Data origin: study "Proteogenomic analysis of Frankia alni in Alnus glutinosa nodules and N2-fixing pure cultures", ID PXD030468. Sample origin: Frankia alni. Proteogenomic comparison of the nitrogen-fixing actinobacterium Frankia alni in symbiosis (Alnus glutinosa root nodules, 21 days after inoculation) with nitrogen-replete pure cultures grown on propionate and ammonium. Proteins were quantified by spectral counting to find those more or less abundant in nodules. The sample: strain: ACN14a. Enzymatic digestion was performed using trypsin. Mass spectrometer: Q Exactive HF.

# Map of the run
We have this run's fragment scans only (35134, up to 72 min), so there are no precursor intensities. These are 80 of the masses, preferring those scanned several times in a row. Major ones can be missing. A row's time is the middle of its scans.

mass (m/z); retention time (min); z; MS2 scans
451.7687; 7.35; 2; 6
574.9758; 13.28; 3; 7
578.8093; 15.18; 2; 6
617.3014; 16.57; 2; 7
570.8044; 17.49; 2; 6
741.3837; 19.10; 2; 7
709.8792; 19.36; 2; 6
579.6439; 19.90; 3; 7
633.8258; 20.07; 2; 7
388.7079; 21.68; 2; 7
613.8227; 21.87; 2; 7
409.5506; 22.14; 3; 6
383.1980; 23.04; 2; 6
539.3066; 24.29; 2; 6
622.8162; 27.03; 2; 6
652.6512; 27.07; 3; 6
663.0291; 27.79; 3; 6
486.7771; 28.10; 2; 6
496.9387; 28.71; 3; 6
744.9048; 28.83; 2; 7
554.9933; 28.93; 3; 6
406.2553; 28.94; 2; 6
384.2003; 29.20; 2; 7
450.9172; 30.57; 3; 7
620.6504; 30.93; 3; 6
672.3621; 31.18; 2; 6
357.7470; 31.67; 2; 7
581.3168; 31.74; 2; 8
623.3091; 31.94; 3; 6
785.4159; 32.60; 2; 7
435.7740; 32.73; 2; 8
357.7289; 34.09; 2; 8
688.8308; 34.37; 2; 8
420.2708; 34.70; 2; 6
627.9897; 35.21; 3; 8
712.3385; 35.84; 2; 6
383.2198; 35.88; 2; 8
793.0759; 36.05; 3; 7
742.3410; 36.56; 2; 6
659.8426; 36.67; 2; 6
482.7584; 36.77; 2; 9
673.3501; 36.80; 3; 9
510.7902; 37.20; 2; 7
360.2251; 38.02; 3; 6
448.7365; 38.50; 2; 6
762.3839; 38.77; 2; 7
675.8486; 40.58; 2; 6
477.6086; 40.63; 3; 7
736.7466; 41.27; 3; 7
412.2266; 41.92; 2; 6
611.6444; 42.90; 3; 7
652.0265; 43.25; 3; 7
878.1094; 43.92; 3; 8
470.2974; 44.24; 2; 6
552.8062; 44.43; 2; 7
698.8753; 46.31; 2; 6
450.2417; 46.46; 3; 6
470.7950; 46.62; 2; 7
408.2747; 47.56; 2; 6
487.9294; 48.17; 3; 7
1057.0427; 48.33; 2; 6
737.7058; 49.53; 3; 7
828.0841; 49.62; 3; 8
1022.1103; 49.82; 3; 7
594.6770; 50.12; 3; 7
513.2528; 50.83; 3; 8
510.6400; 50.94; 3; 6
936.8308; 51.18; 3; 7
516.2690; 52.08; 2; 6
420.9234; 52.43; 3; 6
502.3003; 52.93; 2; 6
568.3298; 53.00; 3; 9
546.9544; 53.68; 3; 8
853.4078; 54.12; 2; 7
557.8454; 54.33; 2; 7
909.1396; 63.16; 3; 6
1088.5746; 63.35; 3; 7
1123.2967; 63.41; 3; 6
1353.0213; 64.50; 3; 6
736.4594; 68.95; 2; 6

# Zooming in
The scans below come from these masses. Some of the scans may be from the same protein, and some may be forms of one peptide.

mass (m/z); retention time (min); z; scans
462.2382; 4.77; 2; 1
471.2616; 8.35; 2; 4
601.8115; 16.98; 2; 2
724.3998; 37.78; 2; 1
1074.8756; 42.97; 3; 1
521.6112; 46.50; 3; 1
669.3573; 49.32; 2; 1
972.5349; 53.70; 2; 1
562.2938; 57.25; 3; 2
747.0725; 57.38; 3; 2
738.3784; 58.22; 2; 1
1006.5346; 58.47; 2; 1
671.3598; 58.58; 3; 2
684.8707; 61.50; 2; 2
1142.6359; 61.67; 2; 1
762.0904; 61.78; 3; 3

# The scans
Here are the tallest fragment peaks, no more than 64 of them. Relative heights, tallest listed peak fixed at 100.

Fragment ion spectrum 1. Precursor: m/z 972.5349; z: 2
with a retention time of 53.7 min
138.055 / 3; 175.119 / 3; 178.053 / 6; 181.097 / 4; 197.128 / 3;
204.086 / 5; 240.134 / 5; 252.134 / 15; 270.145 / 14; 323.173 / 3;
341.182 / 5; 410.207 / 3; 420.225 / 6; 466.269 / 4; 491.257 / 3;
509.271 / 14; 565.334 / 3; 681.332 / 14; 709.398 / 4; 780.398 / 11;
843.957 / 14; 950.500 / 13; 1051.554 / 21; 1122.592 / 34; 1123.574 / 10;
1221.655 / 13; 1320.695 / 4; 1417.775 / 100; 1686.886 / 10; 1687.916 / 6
Fragment matches:
ion	m/z
y1+	175.12
y7+	681.33
y8+	780.40
y10+	950.50
y11+	1051.55
y12+	1122.59
y13+	1221.66
y15+	1417.78
y15++	709.40
y18+	1686.89
y18++	843.96
b3-H2O+	240.13
b6-H2O+	509.27
int. VP	197.13
int. PTA-H2O	252.13
int. PTA	270.15
int. PTAPV	466.27
int. PTAPVV	565.33
Candidates:
1. ASVPTAPVVATGLVGGYSAAR 0.90
Source protein: Conserved integral membrane protein (FRAAL5339, Q0REY0)

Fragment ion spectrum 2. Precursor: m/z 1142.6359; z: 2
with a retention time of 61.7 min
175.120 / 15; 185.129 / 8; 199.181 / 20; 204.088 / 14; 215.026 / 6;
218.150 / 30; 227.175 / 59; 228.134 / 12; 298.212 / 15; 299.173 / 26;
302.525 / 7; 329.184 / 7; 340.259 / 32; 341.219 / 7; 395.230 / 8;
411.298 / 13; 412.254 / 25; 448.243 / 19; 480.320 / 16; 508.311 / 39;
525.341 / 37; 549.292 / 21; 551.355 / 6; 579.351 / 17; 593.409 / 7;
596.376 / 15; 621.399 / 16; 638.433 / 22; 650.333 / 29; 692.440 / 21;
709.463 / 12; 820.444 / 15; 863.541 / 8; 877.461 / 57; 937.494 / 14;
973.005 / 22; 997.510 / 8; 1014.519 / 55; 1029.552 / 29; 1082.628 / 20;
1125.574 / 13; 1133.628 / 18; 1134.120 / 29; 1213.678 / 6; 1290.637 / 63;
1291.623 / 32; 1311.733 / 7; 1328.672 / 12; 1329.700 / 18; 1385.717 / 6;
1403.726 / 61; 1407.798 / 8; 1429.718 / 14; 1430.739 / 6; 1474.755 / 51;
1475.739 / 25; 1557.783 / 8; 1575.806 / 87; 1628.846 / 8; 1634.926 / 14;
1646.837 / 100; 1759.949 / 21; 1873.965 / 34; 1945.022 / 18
Fragment matches:
ion	m/z
y2+	218.15
y4+	448.24
y5+	549.29
y6+	650.33
y8+	820.44
y9+	877.46
y10+	1014.52
y12+	1290.64
y13+	1403.73
y14+	1474.76
y15+	1575.81
y16+	1646.84
y17+	1759.95
y18+	1873.97
y18++	937.49
y19+	1945.02
y19++	973.01
y20++	1029.55
b2+	227.18
b3+	340.26
b4+	411.30
b5+	525.34
b6+	638.43
b7+	709.46
b13+	1407.80
b16+	1634.93
y3-H2O+	329.18
y10-NH3+	997.51
y11-H2O+	1125.57
y13-H2O+	1385.72
y15-H2O+	1557.78
y16-H2O+	1628.85
b5-NH3+	508.31
b6-NH3+	621.40
b7-NH3+	692.44
b9-H2O+	863.54
a2+	199.18
precursor-H2O++	1133.63
precursor-NH3++	1134.12
int. LA	185.13
int. NL	228.13
int. LLA	298.21
int. LAN	299.17
int. LLAN	412.25
Candidates:
1. LLLANLATALFEHGGITTTEAK 0.99
Source protein: Large ribosomal subunit protein bL17 (rplQ, Q0RRP2)

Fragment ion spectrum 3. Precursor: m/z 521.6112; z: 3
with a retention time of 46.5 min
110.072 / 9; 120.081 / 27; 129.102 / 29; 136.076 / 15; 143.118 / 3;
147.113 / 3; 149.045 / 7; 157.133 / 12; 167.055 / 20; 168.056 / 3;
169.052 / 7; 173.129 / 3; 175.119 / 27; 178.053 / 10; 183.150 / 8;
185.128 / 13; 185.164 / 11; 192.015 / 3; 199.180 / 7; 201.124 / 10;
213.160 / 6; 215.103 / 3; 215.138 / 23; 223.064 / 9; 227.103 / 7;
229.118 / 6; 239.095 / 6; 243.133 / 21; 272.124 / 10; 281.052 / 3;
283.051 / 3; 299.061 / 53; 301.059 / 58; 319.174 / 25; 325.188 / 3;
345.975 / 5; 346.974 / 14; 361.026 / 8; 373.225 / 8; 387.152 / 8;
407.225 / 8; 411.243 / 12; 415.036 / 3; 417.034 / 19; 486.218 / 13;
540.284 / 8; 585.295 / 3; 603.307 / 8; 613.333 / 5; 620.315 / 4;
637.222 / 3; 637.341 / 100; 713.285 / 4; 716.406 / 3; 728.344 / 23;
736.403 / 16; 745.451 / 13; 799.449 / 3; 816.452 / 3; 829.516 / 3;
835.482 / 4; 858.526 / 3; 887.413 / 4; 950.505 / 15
Fragment matches:
ion	m/z
y1+	175.12
y3+	411.24
y4+	540.28
y5+	637.34
y5++	319.17
y6+	736.40
y7+	835.48
y8+	950.51
b2+	243.13
b7+	728.34
y5-NH3+	620.32
a2+	215.14
int. VDG	272.12
int. DGVD	387.15
imm(H)	110.07
Candidates:
1. IEVDGVDVVPEVHR 0.99
Source protein: Glucose-6-phosphate isomerase (pgi, Q0RUK4)

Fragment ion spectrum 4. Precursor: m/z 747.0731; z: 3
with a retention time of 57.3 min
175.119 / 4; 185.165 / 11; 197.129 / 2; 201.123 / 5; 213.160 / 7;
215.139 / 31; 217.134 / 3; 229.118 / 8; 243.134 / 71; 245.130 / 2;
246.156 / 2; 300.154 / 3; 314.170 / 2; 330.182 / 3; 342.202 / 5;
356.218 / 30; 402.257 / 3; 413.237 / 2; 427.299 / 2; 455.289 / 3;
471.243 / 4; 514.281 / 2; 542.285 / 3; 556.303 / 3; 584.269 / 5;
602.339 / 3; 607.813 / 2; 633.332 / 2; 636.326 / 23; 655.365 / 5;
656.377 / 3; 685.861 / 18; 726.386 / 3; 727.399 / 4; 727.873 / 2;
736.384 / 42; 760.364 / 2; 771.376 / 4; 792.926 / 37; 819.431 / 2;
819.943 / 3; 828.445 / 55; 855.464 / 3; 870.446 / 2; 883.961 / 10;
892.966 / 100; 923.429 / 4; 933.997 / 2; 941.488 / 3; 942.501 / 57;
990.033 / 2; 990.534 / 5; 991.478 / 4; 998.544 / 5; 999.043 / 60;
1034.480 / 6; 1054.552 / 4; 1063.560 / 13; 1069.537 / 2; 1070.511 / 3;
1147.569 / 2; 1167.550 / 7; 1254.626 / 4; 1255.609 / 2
Fragment matches:
ion	m/z
y1+	175.12
y2+	246.16
y3+	402.26
y5+	602.34
y11++	607.81
y12++	636.33
y13++	685.86
y14++	736.38
y15++	792.93
y16++	828.45
y17++	892.97
y18++	942.50
y19++	999.04
y20++	1063.56
b2+	243.13
b3+	356.22
b4+	455.29
b6+	655.37
y7-NH3+	771.38
y8-NH3+	870.45
y9-NH3+	941.49
y9-NH3++	471.24
y10-NH3+	1069.54
y12-NH3+	1254.63
y14-NH3++	727.87
y17-H2O++	883.96
y19-H2O++	990.03
y19-NH3++	990.53
y20-H2O++	1054.55
a2+	215.14
int. LV-CO	185.17
int. TV	201.12
int. LV	213.16
int. VE	229.12
int. VEA	300.15
int. EAL	314.17
int. ELV	342.20
int. LVEA	413.24
Candidates:
1. IELVEALTVGQQAVGEAERAR 0.99
Source protein: Large ribosomal subunit protein bL17 (rplQ, Q0RRP2)

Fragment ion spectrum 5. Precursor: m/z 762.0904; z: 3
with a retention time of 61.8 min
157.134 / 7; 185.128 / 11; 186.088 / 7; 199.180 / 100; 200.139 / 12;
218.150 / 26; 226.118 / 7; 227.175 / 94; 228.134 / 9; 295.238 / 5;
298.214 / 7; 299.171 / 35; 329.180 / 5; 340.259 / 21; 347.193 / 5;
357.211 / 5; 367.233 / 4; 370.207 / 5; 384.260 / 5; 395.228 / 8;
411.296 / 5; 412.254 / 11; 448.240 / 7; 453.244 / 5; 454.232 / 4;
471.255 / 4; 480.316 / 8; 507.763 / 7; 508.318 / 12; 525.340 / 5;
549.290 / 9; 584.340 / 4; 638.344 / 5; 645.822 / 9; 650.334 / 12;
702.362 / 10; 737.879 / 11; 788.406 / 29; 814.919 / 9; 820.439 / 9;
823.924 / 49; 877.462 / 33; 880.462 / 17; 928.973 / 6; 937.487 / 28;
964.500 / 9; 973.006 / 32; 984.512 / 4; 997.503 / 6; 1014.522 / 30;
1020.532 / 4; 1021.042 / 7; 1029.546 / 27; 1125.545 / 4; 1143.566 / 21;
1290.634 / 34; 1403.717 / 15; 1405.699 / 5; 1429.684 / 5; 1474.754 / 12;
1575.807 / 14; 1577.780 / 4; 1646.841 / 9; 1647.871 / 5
The same neutral mass as scan 2, in a different charge state and at about the same time. The peaks in common include that scan's y12+, y13+, y14+, y15+, y16+, y18++, y19++ and y20++.
Fragment matches:
ion	m/z
y2+	218.15
y3+	347.19
y4+	448.24
y5+	549.29
y6+	650.33
y8+	820.44
y9+	877.46
y10+	1014.52
y10++	507.76
y11+	1143.57
y12+	1290.63
y12++	645.82
y13+	1403.72
y13++	702.36
y14+	1474.75
y14++	737.88
y15+	1575.81
y15++	788.41
y16+	1646.84
y16++	823.92
y17++	880.46
y18++	937.49
y19++	973.01
y20++	1029.55
b2+	227.18
b3+	340.26
b4+	411.30
b5+	525.34
y2-H2O+	200.14
y3-H2O+	329.18
y10-NH3+	997.50
y11-H2O+	1125.55
y16-H2O++	814.92
y18-NH3++	928.97
y19-NH3++	964.50
y20-H2O++	1020.53
y20-NH3++	1021.04
b5-NH3+	508.32
a2+	199.18
int. LA-CO	157.13
int. LA	185.13
int. AN	186.09
int. NL	228.13
int. LLA	298.21
int. LAN	299.17
int. LATA	357.21
int. ANLA	370.21
int. LLAN	412.25
Candidates:
1. LLLANLATALFEHGGITTTEAK 0.99
Source protein: Large ribosomal subunit protein bL17 (rplQ, Q0RRP2)

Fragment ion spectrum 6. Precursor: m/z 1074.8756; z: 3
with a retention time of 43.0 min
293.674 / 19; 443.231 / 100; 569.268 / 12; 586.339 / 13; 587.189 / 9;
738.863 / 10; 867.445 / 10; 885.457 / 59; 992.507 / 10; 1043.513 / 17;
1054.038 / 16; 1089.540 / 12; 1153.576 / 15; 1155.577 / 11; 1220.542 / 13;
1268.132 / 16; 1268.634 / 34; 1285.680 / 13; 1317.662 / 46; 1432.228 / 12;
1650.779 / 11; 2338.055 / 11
Fragment matches: nothing assigned
Candidates: no confident match

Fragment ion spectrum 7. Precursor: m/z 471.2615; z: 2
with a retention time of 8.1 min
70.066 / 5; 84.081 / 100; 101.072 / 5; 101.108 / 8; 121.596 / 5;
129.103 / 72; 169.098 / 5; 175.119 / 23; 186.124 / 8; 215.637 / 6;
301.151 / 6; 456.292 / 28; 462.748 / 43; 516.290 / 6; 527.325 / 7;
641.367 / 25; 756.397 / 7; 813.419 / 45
Fragment matches:
ion	m/z
y1+	175.12
y4+	456.29
y5+	527.33
y6+	641.37
y7+	756.40
y8+	813.42
b2+	186.12
b3+	301.15
b2-NH3+	169.10
a1+	101.11
precursor-NH3++	462.75
imm(P)	70.07
imm(K-NH3)	84.08
Candidates:
1. KGDNAPLAR 0.99
Source protein: Large ribosomal subunit protein bL17 (rplQ, Q0RRP2)

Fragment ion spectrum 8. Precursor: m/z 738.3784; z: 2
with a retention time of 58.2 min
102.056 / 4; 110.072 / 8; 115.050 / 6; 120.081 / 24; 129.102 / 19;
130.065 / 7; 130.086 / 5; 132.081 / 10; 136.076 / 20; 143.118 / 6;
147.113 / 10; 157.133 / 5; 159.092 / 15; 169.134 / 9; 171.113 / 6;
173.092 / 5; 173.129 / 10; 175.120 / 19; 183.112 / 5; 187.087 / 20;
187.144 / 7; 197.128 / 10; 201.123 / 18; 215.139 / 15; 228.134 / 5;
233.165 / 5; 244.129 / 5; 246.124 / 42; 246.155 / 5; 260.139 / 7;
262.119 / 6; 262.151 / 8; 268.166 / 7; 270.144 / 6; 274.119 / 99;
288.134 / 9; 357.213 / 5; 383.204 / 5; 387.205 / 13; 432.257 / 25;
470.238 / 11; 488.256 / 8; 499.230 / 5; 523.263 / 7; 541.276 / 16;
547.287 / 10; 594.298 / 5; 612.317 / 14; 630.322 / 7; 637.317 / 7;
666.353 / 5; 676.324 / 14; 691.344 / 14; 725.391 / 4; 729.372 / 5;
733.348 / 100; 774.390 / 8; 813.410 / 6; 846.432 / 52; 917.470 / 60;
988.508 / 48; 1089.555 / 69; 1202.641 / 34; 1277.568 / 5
Fragment matches:
ion	m/z
y1+	175.12
y2+	262.15
y4+	432.26
y5+	547.29
y6+	676.32
y7+	733.35
y8+	846.43
y9+	917.47
y10+	988.51
y11+	1089.56
y12+	1202.64
b2+	274.12
b3+	387.21
b4+	488.26
b6+	630.32
b4-H2O+	470.24
b5-H2O+	541.28
b6-H2O+	612.32
a2+	246.12
precursor-H2O++	729.37
int. LG-CO	143.12
int. LG	171.11
int. TA	173.09
int. LT-CO	187.14
int. LT-H2O	197.13
int. LT	215.14
int. TAA	244.13
int. LTAA	357.21
imm(E)	102.06
imm(W)	159.09
Candidates:
1. SWLTAALGEDAVSR 0.99
Source protein: Glucose-6-phosphate isomerase (pgi, Q0RUK4)

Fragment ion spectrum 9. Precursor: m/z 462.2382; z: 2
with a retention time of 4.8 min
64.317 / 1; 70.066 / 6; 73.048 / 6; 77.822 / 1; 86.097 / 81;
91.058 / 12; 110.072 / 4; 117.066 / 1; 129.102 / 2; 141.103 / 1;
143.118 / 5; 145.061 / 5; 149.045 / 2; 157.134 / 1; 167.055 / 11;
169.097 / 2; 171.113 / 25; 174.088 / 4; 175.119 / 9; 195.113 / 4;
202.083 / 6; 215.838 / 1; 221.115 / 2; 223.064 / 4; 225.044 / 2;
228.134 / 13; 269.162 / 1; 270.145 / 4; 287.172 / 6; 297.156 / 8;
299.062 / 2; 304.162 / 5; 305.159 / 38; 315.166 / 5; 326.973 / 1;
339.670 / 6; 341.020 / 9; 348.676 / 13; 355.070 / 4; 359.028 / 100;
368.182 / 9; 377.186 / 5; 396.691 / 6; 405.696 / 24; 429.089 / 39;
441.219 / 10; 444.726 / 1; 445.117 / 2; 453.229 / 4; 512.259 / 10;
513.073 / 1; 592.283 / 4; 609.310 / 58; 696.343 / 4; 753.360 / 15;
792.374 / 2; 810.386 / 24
Fragment matches:
ion	m/z
y1+	175.12
y2+	304.16
y3+	441.22
y4+	512.26
y5+	609.31
y5++	305.16
y6+	696.34
y6++	348.68
y7+	753.36
y7++	377.19
y8+	810.39
y8++	405.70
b2+	171.11
b3+	228.13
b4+	315.17
y5-NH3+	592.28
y6-H2O++	339.67
y7-H2O++	368.18
y8-H2O+	792.37
y8-H2O++	396.69
b4-H2O+	297.16
a2+	143.12
a4+	287.17
precursor-H2O++	453.23
int. GS-CO	117.07
int. PA-CO	141.10
int. GS	145.06
int. PA	169.10
int. GGS	202.08
imm(P)	70.07
imm(L/I)	86.10
imm(H)	110.07
Candidates:
1. LGGSPAHER 0.99
Source protein: Large ribosomal subunit protein bL17 (rplQ, Q0RRP2)

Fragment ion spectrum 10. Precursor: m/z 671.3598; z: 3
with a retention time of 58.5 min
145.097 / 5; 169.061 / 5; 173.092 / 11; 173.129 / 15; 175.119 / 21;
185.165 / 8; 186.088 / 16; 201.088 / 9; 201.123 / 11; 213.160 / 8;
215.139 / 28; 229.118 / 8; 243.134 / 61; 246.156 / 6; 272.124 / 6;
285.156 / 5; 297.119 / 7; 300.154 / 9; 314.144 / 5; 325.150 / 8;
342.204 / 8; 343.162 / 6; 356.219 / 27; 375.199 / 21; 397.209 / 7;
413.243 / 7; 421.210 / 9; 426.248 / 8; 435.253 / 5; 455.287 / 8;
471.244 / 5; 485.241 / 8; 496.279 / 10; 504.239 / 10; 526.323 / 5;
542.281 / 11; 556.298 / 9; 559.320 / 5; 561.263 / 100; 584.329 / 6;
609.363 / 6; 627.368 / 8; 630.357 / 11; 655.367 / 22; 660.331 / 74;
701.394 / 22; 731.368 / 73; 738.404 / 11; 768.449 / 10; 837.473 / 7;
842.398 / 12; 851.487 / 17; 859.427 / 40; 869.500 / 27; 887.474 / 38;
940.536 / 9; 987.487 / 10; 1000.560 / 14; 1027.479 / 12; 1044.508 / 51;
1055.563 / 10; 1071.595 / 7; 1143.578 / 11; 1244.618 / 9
Compared with scan 4, this peptide measures about 227.14 Da lighter. Shared peaks include scan 4's b2+, b3+, b4+, b6+ and y1+. Moved by the same mass: scan 4's y5+ to 375.20 (y3+ here).
Fragment matches:
ion	m/z
y1+	175.12
y3+	375.20
y4+	504.24
y5+	561.26
y6+	660.33
y7+	731.37
y8+	859.43
y9+	987.49
y10+	1044.51
y11+	1143.58
y12+	1244.62
b2+	243.13
b3+	356.22
b4+	455.29
b5+	584.33
b6+	655.37
b7+	768.45
b8+	869.50
y8-NH3+	842.40
y8-H2O++	421.21
y9-H2O++	485.24
y10-NH3+	1027.48
b8-H2O+	851.49
a2+	215.14
a6+	627.37
int. EA-CO	173.09
int. TV-CO	173.13
int. LV-CO	185.17
int. GQ	186.09
int. EA	201.09
int. TV	201.12
int. LV	213.16
int. VE	229.12
int. VGQ	285.16
int. VEA	300.15
int. GQQ	314.14
int. ELV	342.20
int. ELVE	471.24
Candidates:
1. IELVEALTVGQQAVGEAER 0.99
Source protein: Large ribosomal subunit protein bL17 (rplQ, Q0RRP2)

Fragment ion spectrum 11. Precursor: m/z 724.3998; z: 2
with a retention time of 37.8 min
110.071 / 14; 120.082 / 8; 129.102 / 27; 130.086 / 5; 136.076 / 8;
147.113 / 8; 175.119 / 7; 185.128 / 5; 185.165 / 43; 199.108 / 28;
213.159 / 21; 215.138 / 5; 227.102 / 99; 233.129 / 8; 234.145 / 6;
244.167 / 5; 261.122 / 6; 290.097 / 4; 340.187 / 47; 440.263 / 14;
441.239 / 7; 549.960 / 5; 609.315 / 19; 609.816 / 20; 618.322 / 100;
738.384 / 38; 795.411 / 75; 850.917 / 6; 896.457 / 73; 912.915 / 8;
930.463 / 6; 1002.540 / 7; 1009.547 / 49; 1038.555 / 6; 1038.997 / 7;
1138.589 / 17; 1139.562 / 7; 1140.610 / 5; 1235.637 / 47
Fragment matches:
ion	m/z
y1+	175.12
y4+	440.26
y7+	738.38
y8+	795.41
y9+	896.46
y10+	1009.55
y11+	1138.59
y12+	1235.64
y12++	618.32
b2+	213.16
y12-H2O++	609.32
a2+	185.17
int. PE-CO	199.11
int. LT	215.14
int. PE	227.10
int. PEL	340.19
y12-H2O++ M+1	609.82
Candidates:
1. IVPELTGPNSPAPR 0.99
Source protein: Glucose-6-phosphate isomerase (pgi, Q0RUK4)

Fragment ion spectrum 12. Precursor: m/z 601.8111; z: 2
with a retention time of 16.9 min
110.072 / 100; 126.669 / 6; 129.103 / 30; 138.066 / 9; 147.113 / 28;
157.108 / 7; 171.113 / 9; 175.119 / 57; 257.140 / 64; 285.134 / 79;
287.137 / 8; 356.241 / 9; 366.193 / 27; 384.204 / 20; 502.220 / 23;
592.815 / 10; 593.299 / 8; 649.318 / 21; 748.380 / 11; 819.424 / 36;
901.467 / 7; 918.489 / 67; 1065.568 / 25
Fragment matches:
ion	m/z
y1+	147.11
y6+	649.32
y7+	748.38
y8+	819.42
y9+	918.49
y10+	1065.57
b2+	285.13
b3+	384.20
y1-H2O+	129.10
y9-NH3+	901.47
b3-H2O+	366.19
a2+	257.14
precursor-H2O++	592.82
precursor-NH3++	593.30
int. VA	171.11
int. TNA	287.14
imm(H)	110.07
Candidates:
1. HFVAVSTNAEK 0.99
Source protein: Glucose-6-phosphate isomerase (pgi, Q0RUK4)

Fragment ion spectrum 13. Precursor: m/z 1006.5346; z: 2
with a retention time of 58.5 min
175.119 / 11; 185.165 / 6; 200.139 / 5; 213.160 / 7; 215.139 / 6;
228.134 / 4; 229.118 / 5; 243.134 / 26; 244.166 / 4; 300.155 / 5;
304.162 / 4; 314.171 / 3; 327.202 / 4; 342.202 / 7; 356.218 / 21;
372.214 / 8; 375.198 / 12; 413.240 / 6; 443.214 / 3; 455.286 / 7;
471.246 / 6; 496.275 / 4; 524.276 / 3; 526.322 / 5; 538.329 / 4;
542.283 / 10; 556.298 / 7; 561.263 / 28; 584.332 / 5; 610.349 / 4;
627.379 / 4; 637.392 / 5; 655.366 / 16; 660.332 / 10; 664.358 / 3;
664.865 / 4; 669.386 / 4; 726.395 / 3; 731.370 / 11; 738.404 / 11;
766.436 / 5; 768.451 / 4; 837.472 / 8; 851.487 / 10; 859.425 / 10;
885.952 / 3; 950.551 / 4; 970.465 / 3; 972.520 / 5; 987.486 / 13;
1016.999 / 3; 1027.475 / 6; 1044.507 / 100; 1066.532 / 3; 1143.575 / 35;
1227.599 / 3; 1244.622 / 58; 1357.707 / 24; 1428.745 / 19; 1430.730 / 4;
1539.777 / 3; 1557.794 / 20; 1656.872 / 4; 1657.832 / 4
Same neutral mass as scan 10, at another charge and at about the same time. Shared peaks include that scan's y5+, y6+, y7+, y8+, y9+, y10+, y11+ and y12+.
Fragment matches:
ion	m/z
y1+	175.12
y2+	304.16
y3+	375.20
y5+	561.26
y6+	660.33
y7+	731.37
y8+	859.43
y9+	987.49
y10+	1044.51
y11+	1143.58
y12+	1244.62
y13+	1357.71
y14+	1428.75
y15+	1557.79
b2+	243.13
b3+	356.22
b4+	455.29
b5+	584.33
b6+	655.37
b7+	768.45
y9-NH3+	970.47
y10-NH3+	1027.48
y12-NH3+	1227.60
y15-H2O+	1539.78
b8-H2O+	851.49
b9-H2O+	950.55
a2+	215.14
int. LV-CO	185.17
int. LV	213.16
int. AVG	228.13
int. VE	229.12
int. VEA	300.16
int. EAL	314.17
int. ELV	342.20
int. LVEA	413.24
int. ELVE	471.25
Candidates:
1. IELVEALTVGQQAVGEAER 0.99
Source protein: Large ribosomal subunit protein bL17 (rplQ, Q0RRP2)

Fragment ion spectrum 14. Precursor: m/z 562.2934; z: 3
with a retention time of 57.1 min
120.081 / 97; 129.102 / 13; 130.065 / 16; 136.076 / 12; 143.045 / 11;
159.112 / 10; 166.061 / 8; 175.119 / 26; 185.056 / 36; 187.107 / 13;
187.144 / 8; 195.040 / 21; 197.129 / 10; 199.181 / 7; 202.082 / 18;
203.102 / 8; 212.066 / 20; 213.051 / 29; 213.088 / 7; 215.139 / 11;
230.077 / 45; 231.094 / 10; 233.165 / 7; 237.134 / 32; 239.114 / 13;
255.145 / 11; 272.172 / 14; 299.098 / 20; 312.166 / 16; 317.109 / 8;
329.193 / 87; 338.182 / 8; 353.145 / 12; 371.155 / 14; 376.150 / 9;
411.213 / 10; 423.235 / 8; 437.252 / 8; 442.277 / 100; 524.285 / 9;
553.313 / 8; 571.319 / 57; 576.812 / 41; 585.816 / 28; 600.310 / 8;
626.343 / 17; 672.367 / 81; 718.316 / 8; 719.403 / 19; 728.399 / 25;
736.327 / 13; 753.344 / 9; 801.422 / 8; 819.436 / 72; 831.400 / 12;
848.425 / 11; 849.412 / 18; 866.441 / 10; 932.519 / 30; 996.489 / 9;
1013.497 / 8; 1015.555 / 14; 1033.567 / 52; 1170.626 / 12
Fragment matches:
ion	m/z
y1+	175.12
y2+	272.17
y3+	329.19
y4+	442.28
y5+	571.32
y6+	672.37
y7+	819.44
y8+	932.52
y9+	1033.57
y10+	1170.63
y10++	585.82
y13++	728.40
b2+	230.08
b3+	317.11
b8+	866.44
b9+	1013.50
y2-NH3+	255.15
y3-NH3+	312.17
y5-H2O+	553.31
y7-H2O+	801.42
y9-H2O+	1015.56
y10-H2O++	576.81
y11-H2O++	626.34
b2-H2O+	212.07
b2-NH3+	213.05
b3-H2O+	299.10
b7-NH3+	736.33
b8-H2O+	848.43
b8-NH3+	849.41
a2+	202.08
int. SV-CO	159.11
int. SV	187.11
int. TL-CO	187.14
int. TL-H2O	197.13
int. TL	215.14
int. VH	237.13
int. HT	239.11
int. VHT	338.18
int. SVVH	423.24
int. VVHT	437.25
imm(F)	120.08
Candidates:
1. DNSVVHTLFTEIGPR 0.99
Source protein: Large ribosomal subunit protein bL17 (rplQ, Q0RRP2)

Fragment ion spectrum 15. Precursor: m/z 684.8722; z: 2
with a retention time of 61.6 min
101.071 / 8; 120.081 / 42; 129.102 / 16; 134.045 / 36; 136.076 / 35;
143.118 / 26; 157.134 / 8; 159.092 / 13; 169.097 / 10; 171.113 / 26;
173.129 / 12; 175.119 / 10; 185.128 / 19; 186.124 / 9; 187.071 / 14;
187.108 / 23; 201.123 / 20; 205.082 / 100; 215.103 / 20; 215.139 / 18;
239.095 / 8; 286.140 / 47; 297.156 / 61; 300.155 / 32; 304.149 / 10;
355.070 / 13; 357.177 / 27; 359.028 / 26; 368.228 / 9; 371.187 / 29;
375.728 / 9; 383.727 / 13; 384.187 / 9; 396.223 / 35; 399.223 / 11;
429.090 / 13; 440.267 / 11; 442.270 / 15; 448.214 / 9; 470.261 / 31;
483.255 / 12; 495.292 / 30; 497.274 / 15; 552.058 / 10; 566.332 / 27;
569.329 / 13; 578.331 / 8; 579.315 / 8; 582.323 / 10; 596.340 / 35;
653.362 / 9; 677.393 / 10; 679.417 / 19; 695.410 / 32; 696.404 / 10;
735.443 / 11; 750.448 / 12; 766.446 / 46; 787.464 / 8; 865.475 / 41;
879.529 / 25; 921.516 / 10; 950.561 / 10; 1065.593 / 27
Fragment matches:
ion	m/z
y1+	134.05
y2+	205.08
y3+	304.15
b2+	201.12
b5+	497.27
b6+	596.34
b7+	695.41
b8+	766.45
b9+	879.53
b10+	950.56
b11+	1065.59
y2-H2O+	187.07
y3-H2O+	286.14
b6-H2O+	578.33
b6-NH3+	579.32
b7-H2O+	677.39
a2+	173.13
int. PAQ	297.16
int. LAD	300.16
int. ADVA	357.18
int. SPAQ	384.19
int. PAQV	396.22
int. LADV	399.22
int. PAQVV	495.29
int. PAQVVA	566.33
imm(Q)	101.07
Candidates:
1. LSPAQVVALADVAD 0.99
Source protein: Pyridoxamine 5'-phosphate oxidase N-terminal domain-containing protein (FRAAL3751, Q0RJB8)

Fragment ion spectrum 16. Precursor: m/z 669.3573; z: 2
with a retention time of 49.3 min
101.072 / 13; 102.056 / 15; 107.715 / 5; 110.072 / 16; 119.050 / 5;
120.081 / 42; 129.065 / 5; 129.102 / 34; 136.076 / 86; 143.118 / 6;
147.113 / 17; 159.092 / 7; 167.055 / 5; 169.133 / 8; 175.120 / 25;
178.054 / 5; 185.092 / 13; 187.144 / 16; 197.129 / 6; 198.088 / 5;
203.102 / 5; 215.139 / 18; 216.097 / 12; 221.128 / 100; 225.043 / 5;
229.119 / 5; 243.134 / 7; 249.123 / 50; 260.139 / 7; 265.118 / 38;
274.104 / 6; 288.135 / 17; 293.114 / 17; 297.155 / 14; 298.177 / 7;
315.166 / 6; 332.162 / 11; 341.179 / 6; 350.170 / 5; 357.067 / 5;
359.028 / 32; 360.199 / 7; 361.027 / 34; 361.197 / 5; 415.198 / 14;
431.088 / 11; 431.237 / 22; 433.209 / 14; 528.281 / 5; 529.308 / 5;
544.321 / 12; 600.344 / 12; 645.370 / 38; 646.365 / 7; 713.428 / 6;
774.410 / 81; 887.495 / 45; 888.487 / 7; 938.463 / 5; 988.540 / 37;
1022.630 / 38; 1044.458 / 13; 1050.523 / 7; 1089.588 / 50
Fragment matches:
ion	m/z
y1+	175.12
y3+	360.20
y4+	431.24
y5+	544.32
y6+	645.37
y7+	774.41
y8+	887.50
y9+	988.54
y10+	1089.59
b2+	249.12
b3+	350.17
b3-H2O+	332.16
b4-H2O+	433.21
a2+	221.13
int. TT-H2O	185.09
int. TL-CO	187.14
int. TL-H2O	197.13
int. TT	203.10
int. TL	215.14
int. LE	243.13
imm(E)	102.06
imm(F)	120.08
Candidates:
1. TFTTLETLANAR 0.99
Source protein: Glucose-6-phosphate isomerase (pgi, Q0RUK4)

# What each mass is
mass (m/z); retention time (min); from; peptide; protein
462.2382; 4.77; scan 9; LGGSPAHER; rplQ
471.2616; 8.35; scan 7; KGDNAPLAR; rplQ
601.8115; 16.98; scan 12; HFVAVSTNAEK; pgi
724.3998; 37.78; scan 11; IVPELTGPNSPAPR; pgi
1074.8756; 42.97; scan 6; not assigned; -
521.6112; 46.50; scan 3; IEVDGVDVVPEVHR; pgi
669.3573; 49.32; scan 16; TFTTLETLANAR; pgi
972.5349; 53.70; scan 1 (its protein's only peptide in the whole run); ASVPTAPVVATGLVGGYSAAR; Conserved integral membrane protein (Q0REY0) (rests on one peptide)
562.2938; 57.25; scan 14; DNSVVHTLFTEIGPR; rplQ
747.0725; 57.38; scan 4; IELVEALTVGQQAVGEAERAR; rplQ
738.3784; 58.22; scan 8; SWLTAALGEDAVSR; pgi
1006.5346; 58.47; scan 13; IELVEALTVGQQAVGEAER; rplQ
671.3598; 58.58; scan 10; IELVEALTVGQQAVGEAER; rplQ
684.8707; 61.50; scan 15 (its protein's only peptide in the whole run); LSPAQVVALADVAD; Pyridoxamine 5'-phosphate oxidase N-terminal domain-containing protein (Q0RJB8) (rests on one peptide)
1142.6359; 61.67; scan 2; LLLANLATALFEHGGITTTEAK; rplQ
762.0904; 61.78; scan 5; LLLANLATALFEHGGITTTEAK; rplQ

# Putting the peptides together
- Scans 2, 4, 5, 7, 9, 10, 13 and 14: 6 peptides of Large ribosomal subunit protein bL17 (rplQ, Q0RRP2). These scans cover residues 10-40, 72-86 and 104-133 of its 204 residues.
- Scans 3, 8, 11, 12 and 16: 5 peptides of Glucose-6-phosphate isomerase (pgi, Q0RUK4). These scans cover residues 128-141, 229-240, 244-268 and 537-550 of its 565 residues.